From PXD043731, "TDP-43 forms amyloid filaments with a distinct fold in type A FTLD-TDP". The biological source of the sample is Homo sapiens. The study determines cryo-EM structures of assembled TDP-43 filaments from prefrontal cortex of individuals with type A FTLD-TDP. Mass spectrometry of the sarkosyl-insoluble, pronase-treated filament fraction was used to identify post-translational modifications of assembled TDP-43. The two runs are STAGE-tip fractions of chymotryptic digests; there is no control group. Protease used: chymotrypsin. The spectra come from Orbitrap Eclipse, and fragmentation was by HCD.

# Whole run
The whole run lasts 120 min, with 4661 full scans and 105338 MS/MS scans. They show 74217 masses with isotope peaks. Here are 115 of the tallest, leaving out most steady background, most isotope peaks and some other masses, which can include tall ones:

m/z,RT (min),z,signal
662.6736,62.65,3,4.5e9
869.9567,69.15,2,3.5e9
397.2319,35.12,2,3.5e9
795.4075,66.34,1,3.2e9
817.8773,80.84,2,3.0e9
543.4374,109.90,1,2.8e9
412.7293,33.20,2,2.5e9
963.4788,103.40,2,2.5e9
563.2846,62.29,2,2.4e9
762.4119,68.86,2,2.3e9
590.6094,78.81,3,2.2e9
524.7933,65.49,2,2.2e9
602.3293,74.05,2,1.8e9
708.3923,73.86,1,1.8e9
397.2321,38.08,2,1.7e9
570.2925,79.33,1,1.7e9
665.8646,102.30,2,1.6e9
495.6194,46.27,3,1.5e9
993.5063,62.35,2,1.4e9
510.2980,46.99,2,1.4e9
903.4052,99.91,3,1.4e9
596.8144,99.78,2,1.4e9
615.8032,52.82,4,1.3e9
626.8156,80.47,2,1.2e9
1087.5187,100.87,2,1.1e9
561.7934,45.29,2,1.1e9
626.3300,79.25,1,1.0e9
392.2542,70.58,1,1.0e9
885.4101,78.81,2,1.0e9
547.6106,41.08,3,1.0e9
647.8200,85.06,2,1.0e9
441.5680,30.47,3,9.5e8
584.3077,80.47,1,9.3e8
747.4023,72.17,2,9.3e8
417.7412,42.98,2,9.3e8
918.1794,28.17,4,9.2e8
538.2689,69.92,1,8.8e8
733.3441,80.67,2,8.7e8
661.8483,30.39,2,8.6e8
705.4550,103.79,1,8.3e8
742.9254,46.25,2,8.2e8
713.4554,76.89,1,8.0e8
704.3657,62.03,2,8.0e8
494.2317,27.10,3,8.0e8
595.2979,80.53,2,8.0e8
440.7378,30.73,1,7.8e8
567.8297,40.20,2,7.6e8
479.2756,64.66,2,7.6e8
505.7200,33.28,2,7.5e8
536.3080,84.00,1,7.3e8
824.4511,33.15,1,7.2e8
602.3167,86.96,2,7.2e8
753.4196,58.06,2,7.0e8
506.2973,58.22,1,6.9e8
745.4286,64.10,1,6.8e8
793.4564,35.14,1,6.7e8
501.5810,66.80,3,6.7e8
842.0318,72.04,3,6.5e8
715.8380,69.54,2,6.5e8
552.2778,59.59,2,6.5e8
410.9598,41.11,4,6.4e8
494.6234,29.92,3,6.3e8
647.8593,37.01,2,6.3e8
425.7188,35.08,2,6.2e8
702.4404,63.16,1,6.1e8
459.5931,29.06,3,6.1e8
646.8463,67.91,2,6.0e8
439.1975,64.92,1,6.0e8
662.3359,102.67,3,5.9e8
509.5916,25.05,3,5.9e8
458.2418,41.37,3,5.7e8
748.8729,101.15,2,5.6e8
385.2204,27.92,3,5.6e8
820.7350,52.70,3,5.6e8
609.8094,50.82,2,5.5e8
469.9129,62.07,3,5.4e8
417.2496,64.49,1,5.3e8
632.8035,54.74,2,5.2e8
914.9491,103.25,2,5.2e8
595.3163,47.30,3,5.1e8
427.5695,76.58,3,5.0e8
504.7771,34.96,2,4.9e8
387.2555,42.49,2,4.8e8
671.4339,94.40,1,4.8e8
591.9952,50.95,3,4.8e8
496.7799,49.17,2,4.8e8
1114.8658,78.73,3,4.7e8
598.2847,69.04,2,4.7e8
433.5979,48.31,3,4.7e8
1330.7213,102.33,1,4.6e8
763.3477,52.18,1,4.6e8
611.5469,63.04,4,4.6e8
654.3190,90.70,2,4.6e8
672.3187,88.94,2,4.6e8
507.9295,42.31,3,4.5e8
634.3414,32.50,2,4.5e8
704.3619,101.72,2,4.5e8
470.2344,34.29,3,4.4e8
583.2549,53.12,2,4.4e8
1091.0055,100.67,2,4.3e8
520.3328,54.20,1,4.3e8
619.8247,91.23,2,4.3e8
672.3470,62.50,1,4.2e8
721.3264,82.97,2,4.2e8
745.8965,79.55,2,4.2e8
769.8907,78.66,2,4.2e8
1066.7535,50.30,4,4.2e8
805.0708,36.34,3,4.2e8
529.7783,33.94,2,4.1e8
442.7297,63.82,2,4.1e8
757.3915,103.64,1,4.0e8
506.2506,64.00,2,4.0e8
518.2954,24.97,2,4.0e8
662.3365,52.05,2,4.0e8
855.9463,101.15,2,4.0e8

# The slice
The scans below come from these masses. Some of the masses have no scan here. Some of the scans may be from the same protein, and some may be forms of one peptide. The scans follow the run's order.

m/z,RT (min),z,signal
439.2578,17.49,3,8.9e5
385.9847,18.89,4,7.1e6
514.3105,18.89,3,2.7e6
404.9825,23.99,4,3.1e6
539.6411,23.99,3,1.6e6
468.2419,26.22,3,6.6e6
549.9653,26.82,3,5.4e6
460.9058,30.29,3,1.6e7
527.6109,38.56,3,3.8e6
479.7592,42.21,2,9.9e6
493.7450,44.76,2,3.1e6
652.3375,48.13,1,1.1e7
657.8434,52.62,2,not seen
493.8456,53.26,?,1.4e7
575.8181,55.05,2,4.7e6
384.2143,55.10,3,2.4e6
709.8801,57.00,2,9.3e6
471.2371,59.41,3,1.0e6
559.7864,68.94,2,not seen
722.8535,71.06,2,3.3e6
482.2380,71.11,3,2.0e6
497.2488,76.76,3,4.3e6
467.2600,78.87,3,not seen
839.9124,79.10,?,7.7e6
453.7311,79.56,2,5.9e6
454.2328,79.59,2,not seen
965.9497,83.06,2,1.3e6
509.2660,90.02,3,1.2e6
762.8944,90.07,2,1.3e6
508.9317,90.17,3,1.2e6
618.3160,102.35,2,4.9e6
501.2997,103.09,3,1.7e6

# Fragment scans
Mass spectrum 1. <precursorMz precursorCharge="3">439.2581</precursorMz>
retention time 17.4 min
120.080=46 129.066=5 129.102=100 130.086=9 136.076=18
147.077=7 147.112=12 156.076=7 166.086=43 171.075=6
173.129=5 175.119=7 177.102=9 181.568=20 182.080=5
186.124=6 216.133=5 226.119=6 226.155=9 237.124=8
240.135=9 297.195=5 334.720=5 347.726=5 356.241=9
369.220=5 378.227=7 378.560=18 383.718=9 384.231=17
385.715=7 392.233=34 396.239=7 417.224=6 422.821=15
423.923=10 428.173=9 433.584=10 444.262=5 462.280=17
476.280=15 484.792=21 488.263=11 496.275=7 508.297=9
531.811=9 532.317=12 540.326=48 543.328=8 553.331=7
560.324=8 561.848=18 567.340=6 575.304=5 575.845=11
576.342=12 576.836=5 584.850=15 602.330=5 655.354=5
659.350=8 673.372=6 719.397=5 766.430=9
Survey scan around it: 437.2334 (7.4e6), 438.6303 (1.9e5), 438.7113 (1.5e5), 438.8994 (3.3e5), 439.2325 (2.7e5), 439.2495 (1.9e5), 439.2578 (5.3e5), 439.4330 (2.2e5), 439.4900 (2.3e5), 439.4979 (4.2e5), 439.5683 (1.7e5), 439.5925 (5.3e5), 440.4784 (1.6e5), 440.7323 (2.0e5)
Candidate peptides:
1) NRIKRDPAKAF - 99%
Protein: Glycogen phosphorylase, brain form (PYGB, P11216)
Matched peaks: {"imm. F": 120.08, "y1": 166.09, "y2": 237.12, "PAK internal": 297.20, "b5++": 334.72, "a3": 356.24, "b6-NH3++": 383.72, "b6++": 392.23, "parent-NH3+++": 433.58, "b8++": 476.28, "b9-NH3++": 531.81, "b9++": 540.33, "b10++": 575.85, "b10++ 13C": 576.34, "b6-NH3": 766.43}

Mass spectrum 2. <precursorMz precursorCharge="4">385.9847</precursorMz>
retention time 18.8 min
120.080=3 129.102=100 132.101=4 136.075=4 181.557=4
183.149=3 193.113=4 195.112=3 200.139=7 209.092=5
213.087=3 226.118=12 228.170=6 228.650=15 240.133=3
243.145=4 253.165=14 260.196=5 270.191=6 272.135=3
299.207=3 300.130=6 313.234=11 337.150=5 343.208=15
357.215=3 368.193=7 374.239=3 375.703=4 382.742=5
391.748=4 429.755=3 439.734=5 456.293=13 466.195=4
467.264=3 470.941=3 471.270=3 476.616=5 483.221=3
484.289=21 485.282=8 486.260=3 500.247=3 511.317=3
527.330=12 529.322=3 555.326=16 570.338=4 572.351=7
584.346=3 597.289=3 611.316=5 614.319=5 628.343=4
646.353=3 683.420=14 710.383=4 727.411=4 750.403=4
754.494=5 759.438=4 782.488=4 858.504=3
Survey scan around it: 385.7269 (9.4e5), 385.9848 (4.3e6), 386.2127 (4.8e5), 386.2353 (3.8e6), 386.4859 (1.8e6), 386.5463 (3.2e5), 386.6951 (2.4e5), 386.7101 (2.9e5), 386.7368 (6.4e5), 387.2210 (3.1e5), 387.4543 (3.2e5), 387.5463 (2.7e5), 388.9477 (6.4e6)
Candidate peptides:
1) IRDVAKVKQENKL - 99%
Protein: Glycogen phosphorylase, brain form (PYGB, P11216) (or a close relative)
Matched peaks: {"y1": 132.10, "b3++": 193.11, "b2-NH3": 253.17, "y2": 260.20, "b2": 270.19, "VAK internal": 299.21, "y3-NH3": 357.22, "b3-NH3": 368.19, "y3": 374.24, "b7-H2O++": 382.74, "b7++": 391.75, "y7++": 429.76, "a4": 456.29, "b4-NH3": 467.26, "y12+++": 476.62, "b4": 484.29, "y4-NH3": 486.26, "KQEN internal": 500.25, "a5": 527.33, "y9++": 529.32, "b5": 555.33, "y10-NH3++": 570.34, "b10++": 584.35, "y5-NH3": 614.32, "b6": 683.42, "a7": 754.49, "y6": 759.44, "b7": 782.49, "y7": 858.50}

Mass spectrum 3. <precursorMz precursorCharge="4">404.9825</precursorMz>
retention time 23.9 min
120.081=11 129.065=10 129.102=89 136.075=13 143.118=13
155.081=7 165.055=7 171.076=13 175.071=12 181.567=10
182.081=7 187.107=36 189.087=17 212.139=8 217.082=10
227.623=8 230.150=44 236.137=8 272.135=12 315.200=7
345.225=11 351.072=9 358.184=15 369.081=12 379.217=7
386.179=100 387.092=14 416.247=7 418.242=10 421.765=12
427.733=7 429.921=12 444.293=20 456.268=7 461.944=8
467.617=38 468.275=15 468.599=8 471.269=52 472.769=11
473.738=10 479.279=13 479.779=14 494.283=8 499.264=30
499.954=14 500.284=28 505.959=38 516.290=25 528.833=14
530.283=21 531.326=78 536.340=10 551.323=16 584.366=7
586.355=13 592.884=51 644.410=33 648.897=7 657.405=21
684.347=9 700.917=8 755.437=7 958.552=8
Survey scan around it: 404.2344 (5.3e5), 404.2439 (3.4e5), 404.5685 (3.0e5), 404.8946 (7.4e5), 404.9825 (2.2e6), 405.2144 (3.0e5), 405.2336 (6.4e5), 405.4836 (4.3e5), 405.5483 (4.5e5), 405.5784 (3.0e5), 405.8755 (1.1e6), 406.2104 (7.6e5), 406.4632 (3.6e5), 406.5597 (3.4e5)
Candidate peptides:
1) TDSEKRKQISVRGL - 99%
Protein: Glycogen phosphorylase, brain form (PYGB, P11216)
Matched peaks: {"a2": 189.09, "b2": 217.08, "y3": 345.23, "y4": 444.29, "y12+++": 467.62, "y13+++": 505.96, "y9++": 528.83, "y5": 531.33, "y10-NH3++": 584.37, "y10++": 592.88, "y6": 644.41, "y11-NH3++": 648.90, "y11++": 657.41, "y12++": 700.92, "y7-NH3": 755.44}

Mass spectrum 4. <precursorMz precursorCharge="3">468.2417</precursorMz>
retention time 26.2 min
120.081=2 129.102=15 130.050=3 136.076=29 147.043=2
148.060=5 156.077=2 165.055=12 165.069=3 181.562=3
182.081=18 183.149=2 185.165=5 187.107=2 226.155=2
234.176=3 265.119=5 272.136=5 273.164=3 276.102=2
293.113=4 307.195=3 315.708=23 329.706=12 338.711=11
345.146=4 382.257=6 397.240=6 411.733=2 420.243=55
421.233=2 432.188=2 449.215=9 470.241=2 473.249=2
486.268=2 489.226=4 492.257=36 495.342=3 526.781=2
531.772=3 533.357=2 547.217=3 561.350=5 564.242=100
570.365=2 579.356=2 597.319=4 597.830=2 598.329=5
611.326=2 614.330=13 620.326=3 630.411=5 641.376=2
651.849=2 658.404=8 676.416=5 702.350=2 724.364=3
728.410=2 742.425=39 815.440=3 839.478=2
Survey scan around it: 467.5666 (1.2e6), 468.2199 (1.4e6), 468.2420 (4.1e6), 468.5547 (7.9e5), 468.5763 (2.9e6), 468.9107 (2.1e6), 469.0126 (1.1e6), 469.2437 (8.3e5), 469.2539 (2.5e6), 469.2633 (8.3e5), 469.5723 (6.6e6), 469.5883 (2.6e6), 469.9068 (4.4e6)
Candidate peptides:
1) YERDPKRIYY - 99%
Protein: Glycogen phosphorylase, brain form (PYGB, P11216)
Matched peaks: {"imm. Y": 136.08, "y1": 182.08, "PK internal": 226.16, "a2": 265.12, "RD internal": 272.14, "b2": 293.11, "y2": 345.15, "PKR internal": 382.26, "y6-NH3++": 411.73, "y6++": 420.24, "b3-NH3": 432.19, "b3": 449.22, "b7++": 473.25, "PKRI internal": 495.34, "b4-NH3": 547.22, "KRIY internal": 561.35, "b4": 564.24, "b9++": 611.33, "y4": 614.33, "y9++": 620.33, "PKRIY internal": 658.40, "y5": 742.43, "y6": 839.48}

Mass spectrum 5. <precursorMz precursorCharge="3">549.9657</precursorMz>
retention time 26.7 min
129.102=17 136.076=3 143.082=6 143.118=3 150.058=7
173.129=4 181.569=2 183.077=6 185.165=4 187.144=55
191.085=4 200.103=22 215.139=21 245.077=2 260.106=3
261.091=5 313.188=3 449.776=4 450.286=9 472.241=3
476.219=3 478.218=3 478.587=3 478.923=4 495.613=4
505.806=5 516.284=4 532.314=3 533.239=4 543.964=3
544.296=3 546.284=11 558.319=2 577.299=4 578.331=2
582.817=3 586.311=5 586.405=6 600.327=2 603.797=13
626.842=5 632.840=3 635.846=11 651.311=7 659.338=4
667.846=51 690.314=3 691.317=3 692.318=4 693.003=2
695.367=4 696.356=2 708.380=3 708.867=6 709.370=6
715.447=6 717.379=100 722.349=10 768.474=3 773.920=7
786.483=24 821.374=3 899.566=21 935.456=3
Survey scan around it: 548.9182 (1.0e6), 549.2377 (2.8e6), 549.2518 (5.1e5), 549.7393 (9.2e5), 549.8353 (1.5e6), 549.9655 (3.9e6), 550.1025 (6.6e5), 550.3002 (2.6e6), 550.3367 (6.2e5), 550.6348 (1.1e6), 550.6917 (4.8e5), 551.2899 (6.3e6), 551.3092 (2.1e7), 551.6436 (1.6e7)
Candidate peptides:
1) TLVKDRNVATPRDY - 99%
Protein: Glycogen phosphorylase, brain form (PYGB, P11216) (or a close relative)
Matched peaks: {"imm. Y": 136.08, "a2": 187.14, "b2": 215.14, "y12+++": 478.59, "y12+++ 13C": 478.92, "y13+++": 516.28, "y4-NH3": 533.24, "parent-H2O+++": 543.96, "parent-H2O+++ 13C": 544.30, "y9++": 546.28, "y10++": 603.80, "y5": 651.31, "y11-NH3++": 659.34, "y11++": 667.85, "y12-H2O++": 708.38, "y12-NH3++": 708.87, "y12-NH3++ 13C": 709.37, "y12++": 717.38, "y6": 722.35, "y13++": 773.92, "y8": 935.46}

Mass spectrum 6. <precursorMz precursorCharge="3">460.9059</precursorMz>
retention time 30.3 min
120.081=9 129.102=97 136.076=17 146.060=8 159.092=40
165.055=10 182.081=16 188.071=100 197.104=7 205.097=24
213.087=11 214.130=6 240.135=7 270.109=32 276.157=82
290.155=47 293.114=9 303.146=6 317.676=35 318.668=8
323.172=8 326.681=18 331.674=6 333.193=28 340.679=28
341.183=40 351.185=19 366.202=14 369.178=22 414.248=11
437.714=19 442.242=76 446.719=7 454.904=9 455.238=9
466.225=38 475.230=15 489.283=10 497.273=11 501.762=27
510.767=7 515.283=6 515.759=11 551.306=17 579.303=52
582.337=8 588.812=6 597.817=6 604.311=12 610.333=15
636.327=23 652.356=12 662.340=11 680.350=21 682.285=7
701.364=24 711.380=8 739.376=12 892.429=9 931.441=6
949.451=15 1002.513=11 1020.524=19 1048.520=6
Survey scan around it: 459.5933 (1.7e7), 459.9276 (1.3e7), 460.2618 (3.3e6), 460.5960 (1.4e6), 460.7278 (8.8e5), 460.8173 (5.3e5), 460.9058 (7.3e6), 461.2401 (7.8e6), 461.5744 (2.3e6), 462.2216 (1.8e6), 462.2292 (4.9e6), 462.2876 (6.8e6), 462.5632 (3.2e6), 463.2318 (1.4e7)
Candidate peptides:
1) GRVEHTPDGVKW - 99%
Protein: Glycogen phosphorylase, brain form (PYGB, P11216)
Matched peaks: {"imm. W": 159.09, "b2-NH3": 197.10, "y1": 205.10, "PD internal": 213.09, "b2": 214.13, "PDG internal": 270.11, "b5++": 290.16, "b6-H2O++": 331.67, "y2": 333.19, "b6++": 340.68, "y6++": 351.19, "PDGV internal": 369.18, "a4": 414.25, "b8-H2O++": 437.71, "b4": 442.24, "b8++": 446.72, "parent-H2O+++": 454.90, "parent-H2O+++ 13C": 455.24, "b9-H2O++": 466.23, "b9++": 475.23, "y4": 489.28, "PDGVK internal": 497.27, "b10-H2O++": 515.76, "a5": 551.31, "b5": 579.30, "b11++": 588.81, "y5": 604.31, "a6": 652.36, "y11++": 662.34, "b6": 680.35, "y6": 701.36, "b8": 892.43, "b9-H2O": 931.44, "b9": 949.45, "a10": 1020.52, "b10": 1048.52}

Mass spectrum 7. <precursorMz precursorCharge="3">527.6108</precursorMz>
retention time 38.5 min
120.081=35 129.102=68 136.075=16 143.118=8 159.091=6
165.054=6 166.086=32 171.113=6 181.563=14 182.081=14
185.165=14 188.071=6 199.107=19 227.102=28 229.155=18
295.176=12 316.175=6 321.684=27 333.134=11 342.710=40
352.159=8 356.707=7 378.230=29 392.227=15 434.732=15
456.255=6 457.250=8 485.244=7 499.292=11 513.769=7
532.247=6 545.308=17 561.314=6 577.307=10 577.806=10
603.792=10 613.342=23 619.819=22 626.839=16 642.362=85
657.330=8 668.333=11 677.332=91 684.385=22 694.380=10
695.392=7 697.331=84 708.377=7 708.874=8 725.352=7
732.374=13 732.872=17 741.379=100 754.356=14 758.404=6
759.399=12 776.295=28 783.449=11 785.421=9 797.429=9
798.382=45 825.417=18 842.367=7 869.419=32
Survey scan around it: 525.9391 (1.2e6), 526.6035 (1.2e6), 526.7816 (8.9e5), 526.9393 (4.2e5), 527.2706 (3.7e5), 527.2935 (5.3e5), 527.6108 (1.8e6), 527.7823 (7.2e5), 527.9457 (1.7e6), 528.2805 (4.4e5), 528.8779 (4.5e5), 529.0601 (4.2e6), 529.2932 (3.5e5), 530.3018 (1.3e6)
Candidate peptides:
1) VKDRNVATPRDYF - 99%
Protein: Glycogen phosphorylase, brain form (PYGB, P11216)
Matched peaks: {"imm. F": 120.08, "imm. Y": 136.08, "VA-CO internal": 143.12, "y1": 166.09, "VA internal": 171.11, "TP internal": 199.11, "b6++": 356.71, "b7++": 392.23, "DRNV internal": 485.24, "b4": 499.29, "b5": 613.34, "y10++": 619.82, "b11++": 626.84, "y11-H2O++": 668.33, "y11++": 677.33, "b6-NH3": 695.39, "y5": 697.33, "b12++": 708.38, "b12++ 13C": 708.87, "y12-H2O++": 732.37, "y12-NH3++": 732.87, "y12++": 741.38, "b7": 783.45, "y6": 798.38, "y7": 869.42}

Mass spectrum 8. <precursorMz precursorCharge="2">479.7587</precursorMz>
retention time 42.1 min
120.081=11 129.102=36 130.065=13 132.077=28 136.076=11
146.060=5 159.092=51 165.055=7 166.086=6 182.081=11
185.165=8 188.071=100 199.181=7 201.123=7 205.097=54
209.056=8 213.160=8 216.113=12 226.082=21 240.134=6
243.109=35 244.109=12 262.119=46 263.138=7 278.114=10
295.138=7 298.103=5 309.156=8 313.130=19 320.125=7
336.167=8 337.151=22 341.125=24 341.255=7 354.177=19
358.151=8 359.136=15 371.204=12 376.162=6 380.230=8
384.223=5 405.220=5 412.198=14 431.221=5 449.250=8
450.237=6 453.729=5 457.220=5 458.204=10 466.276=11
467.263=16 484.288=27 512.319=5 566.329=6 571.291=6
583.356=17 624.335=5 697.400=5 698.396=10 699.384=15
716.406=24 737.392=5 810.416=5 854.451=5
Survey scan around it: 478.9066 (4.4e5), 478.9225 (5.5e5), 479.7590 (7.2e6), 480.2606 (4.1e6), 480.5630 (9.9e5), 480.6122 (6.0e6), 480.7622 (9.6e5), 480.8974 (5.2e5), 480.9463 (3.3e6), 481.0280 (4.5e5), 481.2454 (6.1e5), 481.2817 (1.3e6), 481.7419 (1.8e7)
Candidate peptides:
1) NQKIVNGW - 99%
Protein: Glycogen phosphorylase, brain form (PYGB, P11216)
Matched peaks: {"imm. W": 159.09, "IV-CO internal": 185.17, "y1": 205.10, "IV internal": 213.16, "b2-NH3": 226.08, "b2": 243.11, "y2-H2O": 244.11, "y2": 262.12, "KIV internal": 341.26, "b3-NH3": 354.18, "y3-H2O": 358.15, "y3-NH3": 359.14, "b3": 371.20, "y3": 376.16, "IVNG internal": 384.22, "y4-H2O": 457.22, "y4-NH3": 458.20, "b4-H2O": 466.28, "b4-NH3": 467.26, "b4": 484.29, "b5-NH3": 566.33, "y5-NH3": 571.29, "b5": 583.36, "b6": 697.40, "y6-NH3": 699.38, "y6": 716.41, "b7-NH3": 737.39}

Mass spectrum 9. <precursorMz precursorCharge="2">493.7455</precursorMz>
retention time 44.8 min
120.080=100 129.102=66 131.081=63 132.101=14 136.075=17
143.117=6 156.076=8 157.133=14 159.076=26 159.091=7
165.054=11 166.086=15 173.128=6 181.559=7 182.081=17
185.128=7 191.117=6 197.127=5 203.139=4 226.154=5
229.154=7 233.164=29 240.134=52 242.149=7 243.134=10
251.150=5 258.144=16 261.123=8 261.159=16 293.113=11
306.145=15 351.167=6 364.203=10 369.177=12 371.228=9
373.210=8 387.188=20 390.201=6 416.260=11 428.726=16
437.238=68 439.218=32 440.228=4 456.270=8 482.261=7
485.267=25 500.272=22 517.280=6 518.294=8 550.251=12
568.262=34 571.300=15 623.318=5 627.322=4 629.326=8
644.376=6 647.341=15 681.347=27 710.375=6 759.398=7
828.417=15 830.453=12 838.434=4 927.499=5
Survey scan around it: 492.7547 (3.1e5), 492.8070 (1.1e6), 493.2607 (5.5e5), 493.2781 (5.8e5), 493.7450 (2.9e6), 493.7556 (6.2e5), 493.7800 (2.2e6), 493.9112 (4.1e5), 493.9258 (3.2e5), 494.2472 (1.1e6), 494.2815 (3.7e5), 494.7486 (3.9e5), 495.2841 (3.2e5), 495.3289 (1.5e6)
Candidate peptides:
1) SAFLEKEY - 98%
Protein: Glycogen phosphorylase, brain form (PYGB, P11216)
Matched peaks: {"imm. F": 120.08, "a2": 131.08, "imm. Y": 136.08, "b2": 159.08, "y1": 182.08, "y2-H2O": 293.11, "b3": 306.15, "EKE-H2O internal": 369.18, "LEK internal": 371.23, "EKE internal": 387.19, "FLE internal": 390.20, "y3": 439.22, "LEKE internal": 500.27, "FLEK internal": 518.29, "y4-H2O": 550.25, "y4": 568.26, "y5": 681.35, "y6": 828.42}

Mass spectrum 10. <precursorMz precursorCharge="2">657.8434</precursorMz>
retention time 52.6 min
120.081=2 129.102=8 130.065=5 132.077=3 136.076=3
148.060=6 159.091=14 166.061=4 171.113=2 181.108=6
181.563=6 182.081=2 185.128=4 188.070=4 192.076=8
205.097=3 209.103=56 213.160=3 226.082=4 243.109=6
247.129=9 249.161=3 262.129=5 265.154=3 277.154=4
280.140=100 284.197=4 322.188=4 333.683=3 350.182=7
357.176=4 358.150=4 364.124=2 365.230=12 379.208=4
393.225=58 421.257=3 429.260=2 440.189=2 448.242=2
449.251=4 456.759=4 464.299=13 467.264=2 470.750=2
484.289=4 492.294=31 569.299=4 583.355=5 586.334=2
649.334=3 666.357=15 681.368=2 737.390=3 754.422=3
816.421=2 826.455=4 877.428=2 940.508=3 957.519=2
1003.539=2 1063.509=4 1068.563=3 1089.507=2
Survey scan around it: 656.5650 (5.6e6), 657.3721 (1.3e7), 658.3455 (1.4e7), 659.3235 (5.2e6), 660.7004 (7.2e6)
Against scan 8, the neutral mass is about 356.17 Da heavier. Shared peaks include scan 8's b2, b4 and b5.
Candidate peptides:
1) NQKIVNGWQVE - 90%
Protein: Glycogen phosphorylase, brain form (PYGB, P11216)
Matched peaks: {"y1": 148.06, "imm. W": 159.09, "b2-NH3": 226.08, "b2": 243.11, "y2": 247.13, "y3-H2O": 357.18, "b4-NH3": 467.26, "b8++": 470.75, "b4": 484.29, "b5": 583.36, "parent-NH3++": 649.33, "b7-NH3": 737.39, "b7": 754.42, "b8": 940.51, "b9": 1068.56}

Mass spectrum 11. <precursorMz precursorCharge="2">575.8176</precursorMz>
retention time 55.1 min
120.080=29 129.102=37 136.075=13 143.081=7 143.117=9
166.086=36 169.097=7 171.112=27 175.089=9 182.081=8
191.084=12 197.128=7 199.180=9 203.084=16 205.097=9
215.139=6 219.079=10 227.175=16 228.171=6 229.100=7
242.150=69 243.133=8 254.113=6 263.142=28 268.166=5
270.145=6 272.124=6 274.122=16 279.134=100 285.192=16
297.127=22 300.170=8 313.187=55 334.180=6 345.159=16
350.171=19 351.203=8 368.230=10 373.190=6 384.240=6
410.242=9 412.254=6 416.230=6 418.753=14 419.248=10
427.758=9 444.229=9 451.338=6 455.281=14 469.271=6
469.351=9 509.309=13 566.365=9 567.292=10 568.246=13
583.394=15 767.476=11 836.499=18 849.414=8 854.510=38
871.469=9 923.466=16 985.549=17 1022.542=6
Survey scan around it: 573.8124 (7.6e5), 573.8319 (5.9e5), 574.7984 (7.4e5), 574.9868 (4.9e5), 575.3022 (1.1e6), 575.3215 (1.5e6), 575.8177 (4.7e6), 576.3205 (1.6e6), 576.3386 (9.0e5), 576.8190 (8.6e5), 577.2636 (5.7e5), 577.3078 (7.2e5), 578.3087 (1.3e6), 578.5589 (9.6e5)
Candidate peptides:
1) KVKINPSSMF - 99%
Protein: Glycogen phosphorylase, brain form (PYGB, P11216) (or a close relative)
Matched peaks: {"imm. F": 120.08, "y1": 166.09, "b2": 228.17, "PSS-H2O internal": 254.11, "PSS internal": 272.12, "y2": 297.13, "b7++": 384.24, "b8-H2O++": 418.75, "b8-NH3++": 419.25, "b8++": 427.76, "b4-H2O": 451.34, "b4": 469.35, "b5-NH3": 566.37, "y5": 568.25, "b5": 583.39, "b7": 767.48, "b8-H2O": 836.50, "b8": 854.51, "y8": 923.47, "b9": 985.55, "y9": 1022.54}

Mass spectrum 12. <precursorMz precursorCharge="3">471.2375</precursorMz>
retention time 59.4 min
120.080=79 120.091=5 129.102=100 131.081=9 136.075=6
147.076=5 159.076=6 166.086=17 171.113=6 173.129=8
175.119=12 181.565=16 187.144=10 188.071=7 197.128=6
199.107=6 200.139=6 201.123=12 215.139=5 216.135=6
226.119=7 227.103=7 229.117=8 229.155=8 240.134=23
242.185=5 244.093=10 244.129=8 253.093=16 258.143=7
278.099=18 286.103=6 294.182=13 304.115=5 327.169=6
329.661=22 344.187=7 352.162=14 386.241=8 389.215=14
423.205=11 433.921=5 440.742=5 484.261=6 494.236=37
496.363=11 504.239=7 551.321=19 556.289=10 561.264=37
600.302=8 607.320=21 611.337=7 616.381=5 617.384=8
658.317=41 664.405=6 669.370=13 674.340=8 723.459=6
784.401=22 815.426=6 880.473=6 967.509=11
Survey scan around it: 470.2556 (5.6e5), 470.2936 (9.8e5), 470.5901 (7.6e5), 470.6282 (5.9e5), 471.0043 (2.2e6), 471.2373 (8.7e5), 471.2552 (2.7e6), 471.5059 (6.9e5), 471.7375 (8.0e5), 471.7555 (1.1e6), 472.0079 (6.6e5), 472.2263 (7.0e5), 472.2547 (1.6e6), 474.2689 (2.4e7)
Candidate peptides:
1) DHVAALFPGDVDR - 99%
Protein: Glycogen phosphorylase, brain form (PYGB, P11216)
Matched peaks: {"imm. F": 120.08, "y1": 175.12, "b2": 253.09, "y6++": 329.66, "b3": 352.16, "y3": 389.22, "b5": 494.24, "y4": 504.24, "y5": 561.26, "b6": 607.32, "y6": 658.32}

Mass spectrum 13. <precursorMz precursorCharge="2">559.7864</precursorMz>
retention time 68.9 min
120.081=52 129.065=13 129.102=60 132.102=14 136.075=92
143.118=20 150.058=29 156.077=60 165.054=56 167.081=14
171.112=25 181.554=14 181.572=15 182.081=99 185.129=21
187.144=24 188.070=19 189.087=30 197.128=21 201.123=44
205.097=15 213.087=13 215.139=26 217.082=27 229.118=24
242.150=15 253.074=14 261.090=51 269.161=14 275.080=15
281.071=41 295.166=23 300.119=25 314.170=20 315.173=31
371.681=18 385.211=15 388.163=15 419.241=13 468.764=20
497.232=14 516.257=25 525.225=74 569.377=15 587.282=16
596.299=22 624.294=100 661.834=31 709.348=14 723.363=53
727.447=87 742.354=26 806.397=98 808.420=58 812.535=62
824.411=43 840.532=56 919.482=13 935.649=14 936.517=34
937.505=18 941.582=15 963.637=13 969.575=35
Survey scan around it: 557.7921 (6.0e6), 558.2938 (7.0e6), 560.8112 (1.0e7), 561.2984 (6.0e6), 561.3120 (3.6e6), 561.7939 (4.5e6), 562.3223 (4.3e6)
Candidate peptides:
1) NC[Carbamidomethyl]LHVVTLY - 99%
Protein: Glycogen phosphorylase, brain form (PYGB, P11216)
Matched peaks: {"imm. Y": 136.08, "y1": 182.08, "b2": 275.08, "y2": 295.17, "b3": 388.16, "a4": 497.23, "b4": 525.23, "a5": 596.30, "b5": 624.29, "b6": 723.36, "b7-H2O": 806.40, "b7": 824.41, "b8-H2O": 919.48}

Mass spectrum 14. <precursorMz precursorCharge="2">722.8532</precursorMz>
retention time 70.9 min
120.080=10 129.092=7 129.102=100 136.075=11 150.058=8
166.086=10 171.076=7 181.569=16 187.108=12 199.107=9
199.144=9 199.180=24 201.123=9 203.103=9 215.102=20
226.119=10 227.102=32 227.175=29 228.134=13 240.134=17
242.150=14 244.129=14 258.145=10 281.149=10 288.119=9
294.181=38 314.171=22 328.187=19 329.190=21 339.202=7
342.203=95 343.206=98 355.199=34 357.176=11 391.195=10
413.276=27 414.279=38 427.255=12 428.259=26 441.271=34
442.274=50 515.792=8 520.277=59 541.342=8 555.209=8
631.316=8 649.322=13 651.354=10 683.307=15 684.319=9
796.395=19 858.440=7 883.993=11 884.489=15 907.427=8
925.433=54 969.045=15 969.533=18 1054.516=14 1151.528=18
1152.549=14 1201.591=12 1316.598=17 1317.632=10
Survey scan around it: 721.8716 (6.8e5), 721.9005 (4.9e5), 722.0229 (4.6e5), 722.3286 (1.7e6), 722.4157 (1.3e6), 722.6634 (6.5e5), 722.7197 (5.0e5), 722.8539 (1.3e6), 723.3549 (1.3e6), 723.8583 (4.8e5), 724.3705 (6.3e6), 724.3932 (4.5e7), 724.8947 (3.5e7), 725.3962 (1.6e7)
Candidate peptides:
1) KDFYELEPEKF - 99%
Protein: Glycogen phosphorylase, brain form (PYGB, P11216)
Matched peaks: {"imm. F": 120.08, "imm. Y": 136.08, "y1": 166.09, "b2-H2O": 226.12, "b2-NH3": 227.10, "b2": 244.13, "y2": 294.18, "PEK internal": 355.20, "b3": 391.20, "y4": 520.28, "DFYE internal": 555.21, "y5-H2O": 631.32, "y5": 649.32, "b5": 683.31, "b6": 796.40, "b7-H2O": 907.43, "b7": 925.43, "y8": 1054.52, "b9": 1151.53, "y9": 1201.59, "y10": 1316.60}

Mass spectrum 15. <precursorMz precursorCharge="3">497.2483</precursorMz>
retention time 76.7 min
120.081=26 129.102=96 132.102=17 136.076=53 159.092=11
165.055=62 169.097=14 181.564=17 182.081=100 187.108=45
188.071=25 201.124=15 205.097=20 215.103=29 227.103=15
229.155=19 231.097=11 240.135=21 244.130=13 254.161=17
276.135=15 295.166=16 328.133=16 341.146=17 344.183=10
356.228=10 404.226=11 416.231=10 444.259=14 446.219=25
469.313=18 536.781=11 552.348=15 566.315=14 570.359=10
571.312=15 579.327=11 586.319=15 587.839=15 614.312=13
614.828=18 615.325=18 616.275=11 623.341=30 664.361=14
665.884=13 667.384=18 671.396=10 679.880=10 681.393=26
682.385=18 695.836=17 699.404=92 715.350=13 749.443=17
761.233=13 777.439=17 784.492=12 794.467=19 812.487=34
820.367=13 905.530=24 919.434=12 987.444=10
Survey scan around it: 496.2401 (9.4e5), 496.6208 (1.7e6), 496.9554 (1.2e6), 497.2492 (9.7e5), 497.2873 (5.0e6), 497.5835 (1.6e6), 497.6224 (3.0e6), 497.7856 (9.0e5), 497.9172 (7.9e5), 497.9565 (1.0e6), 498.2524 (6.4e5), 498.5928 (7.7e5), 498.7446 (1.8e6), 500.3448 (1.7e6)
Candidate peptides:
1) VDVEKVDWDKAW - 90%
Protein: Glycogen phosphorylase, brain form (PYGB, P11216)
Matched peaks: {"imm. W": 159.09, "a2": 187.11, "y1": 205.10, "b2": 215.10, "y2": 276.14, "y3": 404.23, "b5": 571.31, "y11++": 695.84, "y6": 820.37, "y7": 919.43}

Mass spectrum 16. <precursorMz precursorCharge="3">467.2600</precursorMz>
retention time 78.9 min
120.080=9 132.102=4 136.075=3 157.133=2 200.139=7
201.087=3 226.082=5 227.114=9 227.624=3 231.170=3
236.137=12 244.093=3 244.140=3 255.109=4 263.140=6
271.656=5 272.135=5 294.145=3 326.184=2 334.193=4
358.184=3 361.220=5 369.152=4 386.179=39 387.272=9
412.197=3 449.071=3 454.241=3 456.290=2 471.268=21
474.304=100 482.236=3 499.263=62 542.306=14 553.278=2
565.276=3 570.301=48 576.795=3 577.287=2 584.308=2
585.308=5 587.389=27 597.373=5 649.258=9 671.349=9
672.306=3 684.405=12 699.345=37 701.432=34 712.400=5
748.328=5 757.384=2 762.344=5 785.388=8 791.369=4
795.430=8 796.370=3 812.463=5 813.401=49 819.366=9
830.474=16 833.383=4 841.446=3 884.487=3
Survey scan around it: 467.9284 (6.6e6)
Candidate peptides:
1) DRNLAENISRVL - 99%
Protein: Glycogen phosphorylase, brain form (PYGB, P11216) (or a close relative)
Matched peaks: {"y1": 132.10, "AE internal": 201.09, "EN-H2O internal": 226.08, "y2": 231.17, "EN internal": 244.09, "a2": 244.14, "b2-NH3": 255.11, "b2": 272.14, "a3": 358.18, "b3-NH3": 369.15, "b3": 386.18, "y3": 387.27, "y4-H2O": 456.29, "a4": 471.27, "y4": 474.30, "b4-NH3": 482.24, "b4": 499.26, "a5": 542.31, "b5-NH3": 553.28, "b5": 570.30, "b10-NH3++": 576.80, "b10++": 585.31, "y5": 587.39, "a6": 671.35, "y6-NH3": 684.41, "b6": 699.35, "y6": 701.43, "y7-H2O": 812.46, "y7": 830.47, "y8-NH3": 884.49}

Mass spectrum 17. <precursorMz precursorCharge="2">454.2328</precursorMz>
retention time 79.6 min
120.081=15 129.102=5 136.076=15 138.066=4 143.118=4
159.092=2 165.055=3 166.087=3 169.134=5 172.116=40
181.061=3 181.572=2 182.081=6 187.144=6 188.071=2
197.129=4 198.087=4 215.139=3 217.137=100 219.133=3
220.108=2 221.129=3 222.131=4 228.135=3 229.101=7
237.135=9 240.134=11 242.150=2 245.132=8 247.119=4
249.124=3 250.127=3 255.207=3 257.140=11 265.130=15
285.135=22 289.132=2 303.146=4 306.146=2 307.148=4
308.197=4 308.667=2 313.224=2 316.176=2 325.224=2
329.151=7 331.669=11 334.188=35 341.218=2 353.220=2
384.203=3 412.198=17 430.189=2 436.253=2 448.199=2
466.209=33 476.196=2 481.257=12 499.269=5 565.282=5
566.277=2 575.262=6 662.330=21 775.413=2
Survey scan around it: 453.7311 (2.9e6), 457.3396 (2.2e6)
Candidate peptides:
1) MLPVHFY selected as M+1 - 99%
Protein: Glycogen phosphorylase, brain form (PYGB, P11216) (or a close relative)
Matched peaks: {"imm. F": 120.08, "imm. Y": 136.08, "PV-CO internal": 169.13, "y1": 182.08, "PV internal": 197.13, "a2": 217.14, "VH internal": 237.14, "b2": 245.13, "HF-CO internal": 257.14, "HF internal": 285.14, "y2": 329.15, "y5++": 331.67, "PVH internal": 334.19, "VHF internal": 384.20, "y3-H2O": 448.20, "y3": 466.21, "PVHF internal": 481.26, "y4": 565.28, "y5": 662.33, "y6": 775.41}

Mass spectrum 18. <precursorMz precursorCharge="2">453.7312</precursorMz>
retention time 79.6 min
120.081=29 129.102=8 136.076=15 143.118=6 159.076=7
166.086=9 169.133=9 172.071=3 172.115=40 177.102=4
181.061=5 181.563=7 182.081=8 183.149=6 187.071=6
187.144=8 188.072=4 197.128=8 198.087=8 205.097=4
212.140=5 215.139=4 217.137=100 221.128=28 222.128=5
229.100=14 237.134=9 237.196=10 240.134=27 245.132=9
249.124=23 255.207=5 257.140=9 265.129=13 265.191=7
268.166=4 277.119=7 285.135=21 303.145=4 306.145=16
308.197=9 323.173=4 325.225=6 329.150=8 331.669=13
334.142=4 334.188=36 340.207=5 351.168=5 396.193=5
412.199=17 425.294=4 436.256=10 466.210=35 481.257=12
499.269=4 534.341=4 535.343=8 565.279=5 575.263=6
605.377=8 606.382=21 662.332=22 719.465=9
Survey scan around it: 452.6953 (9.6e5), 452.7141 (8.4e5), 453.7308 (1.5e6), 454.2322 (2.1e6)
Candidate peptides:
1) MLPVHFY - 90%
Protein: Glycogen phosphorylase, brain form (PYGB, P11216) (or a close relative)
Matched peaks: {"imm. F": 120.08, "imm. Y": 136.08, "y1": 182.08, "a2": 217.14, "b2": 245.13, "y2": 329.15, "y5++": 331.67, "PVH internal": 334.19, "y3": 466.21, "PVHF internal": 481.26, "y4": 565.28, "y5": 662.33}

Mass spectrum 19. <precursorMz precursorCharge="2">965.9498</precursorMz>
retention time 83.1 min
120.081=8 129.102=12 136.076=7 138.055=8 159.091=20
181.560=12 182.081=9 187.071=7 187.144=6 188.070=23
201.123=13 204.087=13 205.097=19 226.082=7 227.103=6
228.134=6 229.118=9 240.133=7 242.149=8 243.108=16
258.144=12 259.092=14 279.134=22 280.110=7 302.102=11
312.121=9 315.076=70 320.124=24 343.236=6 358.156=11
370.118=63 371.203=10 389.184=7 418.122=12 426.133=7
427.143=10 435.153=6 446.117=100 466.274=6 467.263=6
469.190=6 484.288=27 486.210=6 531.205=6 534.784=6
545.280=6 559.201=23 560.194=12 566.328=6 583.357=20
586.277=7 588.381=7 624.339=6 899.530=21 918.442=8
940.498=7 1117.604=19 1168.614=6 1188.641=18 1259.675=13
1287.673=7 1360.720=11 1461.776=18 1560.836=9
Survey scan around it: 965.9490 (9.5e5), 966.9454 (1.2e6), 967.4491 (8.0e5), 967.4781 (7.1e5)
Compared with scan 10, the neutral mass is about 616.21 Da heavier. Recurring here: scan 10's b2, b4, b5 and b8.
Candidate peptides:
1) NQKIVNGWQVEEADDW - 99%
Protein: Glycogen phosphorylase, brain form (PYGB, P11216)
Matched peaks: {"imm. W": 159.09, "y1": 205.10, "b2-NH3": 226.08, "b2": 243.11, "y2": 320.12, "b3": 371.20, "y3": 435.15, "b4-H2O": 466.27, "b4-NH3": 467.26, "b4": 484.29, "b9++": 534.78, "b5-NH3": 566.33, "b5": 583.36, "b8": 940.50}

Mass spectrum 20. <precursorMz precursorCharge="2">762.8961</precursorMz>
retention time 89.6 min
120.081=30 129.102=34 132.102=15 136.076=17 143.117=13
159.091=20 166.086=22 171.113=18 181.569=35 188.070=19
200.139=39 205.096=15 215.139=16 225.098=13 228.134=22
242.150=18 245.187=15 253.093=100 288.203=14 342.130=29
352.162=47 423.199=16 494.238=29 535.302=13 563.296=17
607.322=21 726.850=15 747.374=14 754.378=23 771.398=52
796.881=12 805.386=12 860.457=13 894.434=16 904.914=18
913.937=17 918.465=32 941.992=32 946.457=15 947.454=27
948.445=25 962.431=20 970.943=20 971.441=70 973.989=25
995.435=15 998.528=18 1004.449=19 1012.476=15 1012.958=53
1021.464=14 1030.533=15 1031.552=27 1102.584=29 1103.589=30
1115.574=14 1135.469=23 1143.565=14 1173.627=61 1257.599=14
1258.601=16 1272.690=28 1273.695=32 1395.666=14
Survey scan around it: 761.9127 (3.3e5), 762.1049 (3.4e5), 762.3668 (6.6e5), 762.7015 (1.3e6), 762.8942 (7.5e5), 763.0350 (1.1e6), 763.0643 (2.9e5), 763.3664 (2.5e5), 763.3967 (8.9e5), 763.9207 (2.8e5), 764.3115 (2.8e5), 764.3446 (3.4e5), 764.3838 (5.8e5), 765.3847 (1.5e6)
Compared with scan 12, the neutral mass is about 113.09 Da heavier. Recurring here: scan 12's b2, b3, b5 and b6. Shifted by that mass: that scan's y1 to 288.20 (y2 here), y6 to 771.40 (y7 here).
Candidate peptides:
1) DHVAALFPGDVDRL - 99%
Protein: Glycogen phosphorylase, brain form (PYGB, P11216)
Matched peaks: {"imm. F": 120.08, "y1": 132.10, "a2": 225.10, "VAA internal": 242.15, "b2": 253.09, "y2": 288.20, "b3": 352.16, "b4": 423.20, "b5": 494.24, "b6": 607.32, "b7": 754.38, "y7": 771.40, "y8": 918.47, "y9": 1031.55, "y10": 1102.58, "y10 13C": 1103.59, "y11": 1173.63, "y12": 1272.69, "y12 13C": 1273.70}

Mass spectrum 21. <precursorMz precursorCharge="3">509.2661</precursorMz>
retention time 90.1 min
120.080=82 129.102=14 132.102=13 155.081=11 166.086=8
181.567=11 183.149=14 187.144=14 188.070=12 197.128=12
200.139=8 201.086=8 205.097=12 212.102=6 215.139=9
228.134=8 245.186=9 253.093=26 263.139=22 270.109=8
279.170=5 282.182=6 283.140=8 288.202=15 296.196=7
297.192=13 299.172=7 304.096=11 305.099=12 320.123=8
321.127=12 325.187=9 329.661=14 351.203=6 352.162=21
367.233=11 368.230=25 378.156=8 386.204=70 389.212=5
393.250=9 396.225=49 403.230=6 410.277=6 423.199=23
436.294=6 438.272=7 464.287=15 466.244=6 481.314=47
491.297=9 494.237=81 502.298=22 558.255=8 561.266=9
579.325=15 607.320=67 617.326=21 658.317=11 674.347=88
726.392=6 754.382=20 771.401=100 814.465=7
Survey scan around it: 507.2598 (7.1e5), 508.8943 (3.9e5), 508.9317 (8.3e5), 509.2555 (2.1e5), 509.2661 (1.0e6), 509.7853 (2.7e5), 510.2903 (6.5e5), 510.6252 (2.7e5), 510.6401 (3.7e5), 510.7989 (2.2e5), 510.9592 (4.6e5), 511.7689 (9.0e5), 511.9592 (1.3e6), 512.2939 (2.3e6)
Candidate peptides:
1) DHVAALFPGDVDRL selected as M+1 - 99%
Protein: Glycogen phosphorylase, brain form (PYGB, P11216)
Matched peaks: {"imm. F": 120.08, "y1": 132.10, "PG internal": 155.08, "b4++": 212.10, "b2": 253.09, "PGD internal": 270.11, "y2": 288.20, "b3": 352.16, "y7++": 386.20, "y3": 403.23, "b4": 423.20, "a5": 466.24, "b5": 494.24, "y4": 502.30, "a6": 579.33, "b6": 607.32, "y5": 617.33, "y6": 674.35, "a7": 726.39, "b7": 754.38, "y7": 771.40}

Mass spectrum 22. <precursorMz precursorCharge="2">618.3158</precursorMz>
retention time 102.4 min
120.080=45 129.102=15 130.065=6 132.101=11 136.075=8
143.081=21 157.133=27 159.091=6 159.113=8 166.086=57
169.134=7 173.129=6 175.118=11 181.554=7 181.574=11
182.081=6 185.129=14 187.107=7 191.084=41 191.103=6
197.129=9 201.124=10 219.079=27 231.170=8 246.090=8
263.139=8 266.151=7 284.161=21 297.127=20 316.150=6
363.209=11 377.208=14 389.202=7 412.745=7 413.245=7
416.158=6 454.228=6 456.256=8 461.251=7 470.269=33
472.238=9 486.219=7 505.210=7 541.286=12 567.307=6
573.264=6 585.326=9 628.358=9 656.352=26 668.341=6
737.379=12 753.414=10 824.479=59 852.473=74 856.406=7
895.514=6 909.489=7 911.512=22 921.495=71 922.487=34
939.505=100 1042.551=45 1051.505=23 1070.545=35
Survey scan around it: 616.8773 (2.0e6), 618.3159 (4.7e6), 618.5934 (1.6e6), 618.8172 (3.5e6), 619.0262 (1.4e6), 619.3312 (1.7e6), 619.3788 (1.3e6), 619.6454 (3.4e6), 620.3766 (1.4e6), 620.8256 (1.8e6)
Candidate peptides:
1) ALERWPVSMF - 99%
Protein: Glycogen phosphorylase, brain form (PYGB, P11216)
Matched peaks: {"imm. F": 120.08, "a2": 157.13, "imm. W": 159.09, "VS-CO internal": 159.11, "y1": 166.09, "PV-CO internal": 169.13, "b2": 185.13, "VS internal": 187.11, "SM-CO internal": 191.08, "PV internal": 197.13, "SM internal": 219.08, "PVS-H2O internal": 266.15, "PVS internal": 284.16, "y2": 297.13, "b6++": 377.21, "b8-H2O++": 461.25, "b4": 470.27, "a5": 628.36, "b5": 656.35, "a7": 824.48, "b7": 852.47, "a8": 911.51, "b8-H2O": 921.50, "b8-NH3": 922.49, "b8": 939.51, "a9": 1042.55, "y8": 1051.51, "b9": 1070.55}

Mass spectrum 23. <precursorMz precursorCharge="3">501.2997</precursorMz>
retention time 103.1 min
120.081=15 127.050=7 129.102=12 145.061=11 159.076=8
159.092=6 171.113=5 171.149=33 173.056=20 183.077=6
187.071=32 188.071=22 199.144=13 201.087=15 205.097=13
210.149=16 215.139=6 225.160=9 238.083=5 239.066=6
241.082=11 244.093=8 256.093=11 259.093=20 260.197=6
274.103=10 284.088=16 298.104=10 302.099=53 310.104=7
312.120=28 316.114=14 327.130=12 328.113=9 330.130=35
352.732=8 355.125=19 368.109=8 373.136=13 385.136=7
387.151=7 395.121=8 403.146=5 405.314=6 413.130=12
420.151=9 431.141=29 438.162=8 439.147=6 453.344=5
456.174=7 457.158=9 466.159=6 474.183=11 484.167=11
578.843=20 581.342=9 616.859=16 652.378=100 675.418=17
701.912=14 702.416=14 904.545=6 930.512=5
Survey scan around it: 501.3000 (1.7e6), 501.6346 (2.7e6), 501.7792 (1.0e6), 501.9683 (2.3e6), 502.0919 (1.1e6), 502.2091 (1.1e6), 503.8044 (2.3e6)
Candidate peptides:
1) VVAATLQDIIRRF - 90%
Protein: Glycogen phosphorylase, brain form (PYGB, P11216) (or a close relative)
Matched peaks: {"imm. F": 120.08, "a2": 171.15, "b2": 199.14, "y5++": 352.73, "y9++": 581.34, "y10++": 616.86, "y11++": 652.38, "y12++": 701.91, "y12++ 13C": 702.42, "y7-NH3": 930.51}

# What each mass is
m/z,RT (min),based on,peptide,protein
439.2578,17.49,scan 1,NRIKRDPAKAF,PYGB
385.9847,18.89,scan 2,IRDVAKVKQENKL,PYGB (or a close relative)
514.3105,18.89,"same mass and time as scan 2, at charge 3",IRDVAKVKQENKL,PYGB (or a close relative)
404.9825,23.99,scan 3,TDSEKRKQISVRGL,PYGB
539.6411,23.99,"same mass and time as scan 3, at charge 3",TDSEKRKQISVRGL,PYGB
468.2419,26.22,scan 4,YERDPKRIYY,PYGB
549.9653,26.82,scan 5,TLVKDRNVATPRDY,PYGB (or a close relative)
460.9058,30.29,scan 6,GRVEHTPDGVKW,PYGB
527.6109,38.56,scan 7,VKDRNVATPRDYF,PYGB
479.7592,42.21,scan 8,NQKIVNGW,PYGB
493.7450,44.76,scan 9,SAFLEKEY,PYGB
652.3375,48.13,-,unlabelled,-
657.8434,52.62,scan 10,NQKIVNGWQVE,PYGB
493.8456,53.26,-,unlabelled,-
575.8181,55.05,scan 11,KVKINPSSMF,PYGB (or a close relative)
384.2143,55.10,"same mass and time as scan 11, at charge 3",KVKINPSSMF,PYGB (or a close relative)
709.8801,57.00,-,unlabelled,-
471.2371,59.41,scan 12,DHVAALFPGDVDR,PYGB
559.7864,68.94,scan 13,NC[Carbamidomethyl]LHVVTLY,PYGB
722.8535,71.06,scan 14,KDFYELEPEKF,PYGB
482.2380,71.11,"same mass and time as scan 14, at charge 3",KDFYELEPEKF,PYGB
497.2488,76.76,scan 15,VDVEKVDWDKAW,PYGB
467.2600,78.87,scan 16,DRNLAENISRVL,PYGB (or a close relative)
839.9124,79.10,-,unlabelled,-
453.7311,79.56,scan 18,MLPVHFY,PYGB (or a close relative)
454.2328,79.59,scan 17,MLPVHFY selected as M+1,PYGB (or a close relative)
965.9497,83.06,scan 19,NQKIVNGWQVEEADDW,PYGB
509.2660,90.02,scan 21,DHVAALFPGDVDRL selected as M+1,PYGB
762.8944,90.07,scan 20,DHVAALFPGDVDRL,PYGB
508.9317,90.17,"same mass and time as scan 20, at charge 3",DHVAALFPGDVDRL,PYGB
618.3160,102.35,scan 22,ALERWPVSMF,PYGB
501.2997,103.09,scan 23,VVAATLQDIIRRF,PYGB (or a close relative)

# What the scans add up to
- Scans 1, 2, 3, 4, 5, 6, 7, 8, 9, 10, 11, 12, 13, 14, 15, 16, 17, 18, 19, 20, 21, 22 and 23: 21 peptides of Glycogen phosphorylase, brain form (PYGB, P11216). These scans cover residues 6-19, 39-53, 76-85, 168-183, 198-216, 269-280, 300-312, 355-366, 384-393, 413-426, 470-480, 532-544, 547-564 and 580-599 of its 843 residues. 6 of the peptides could also come from a close relative.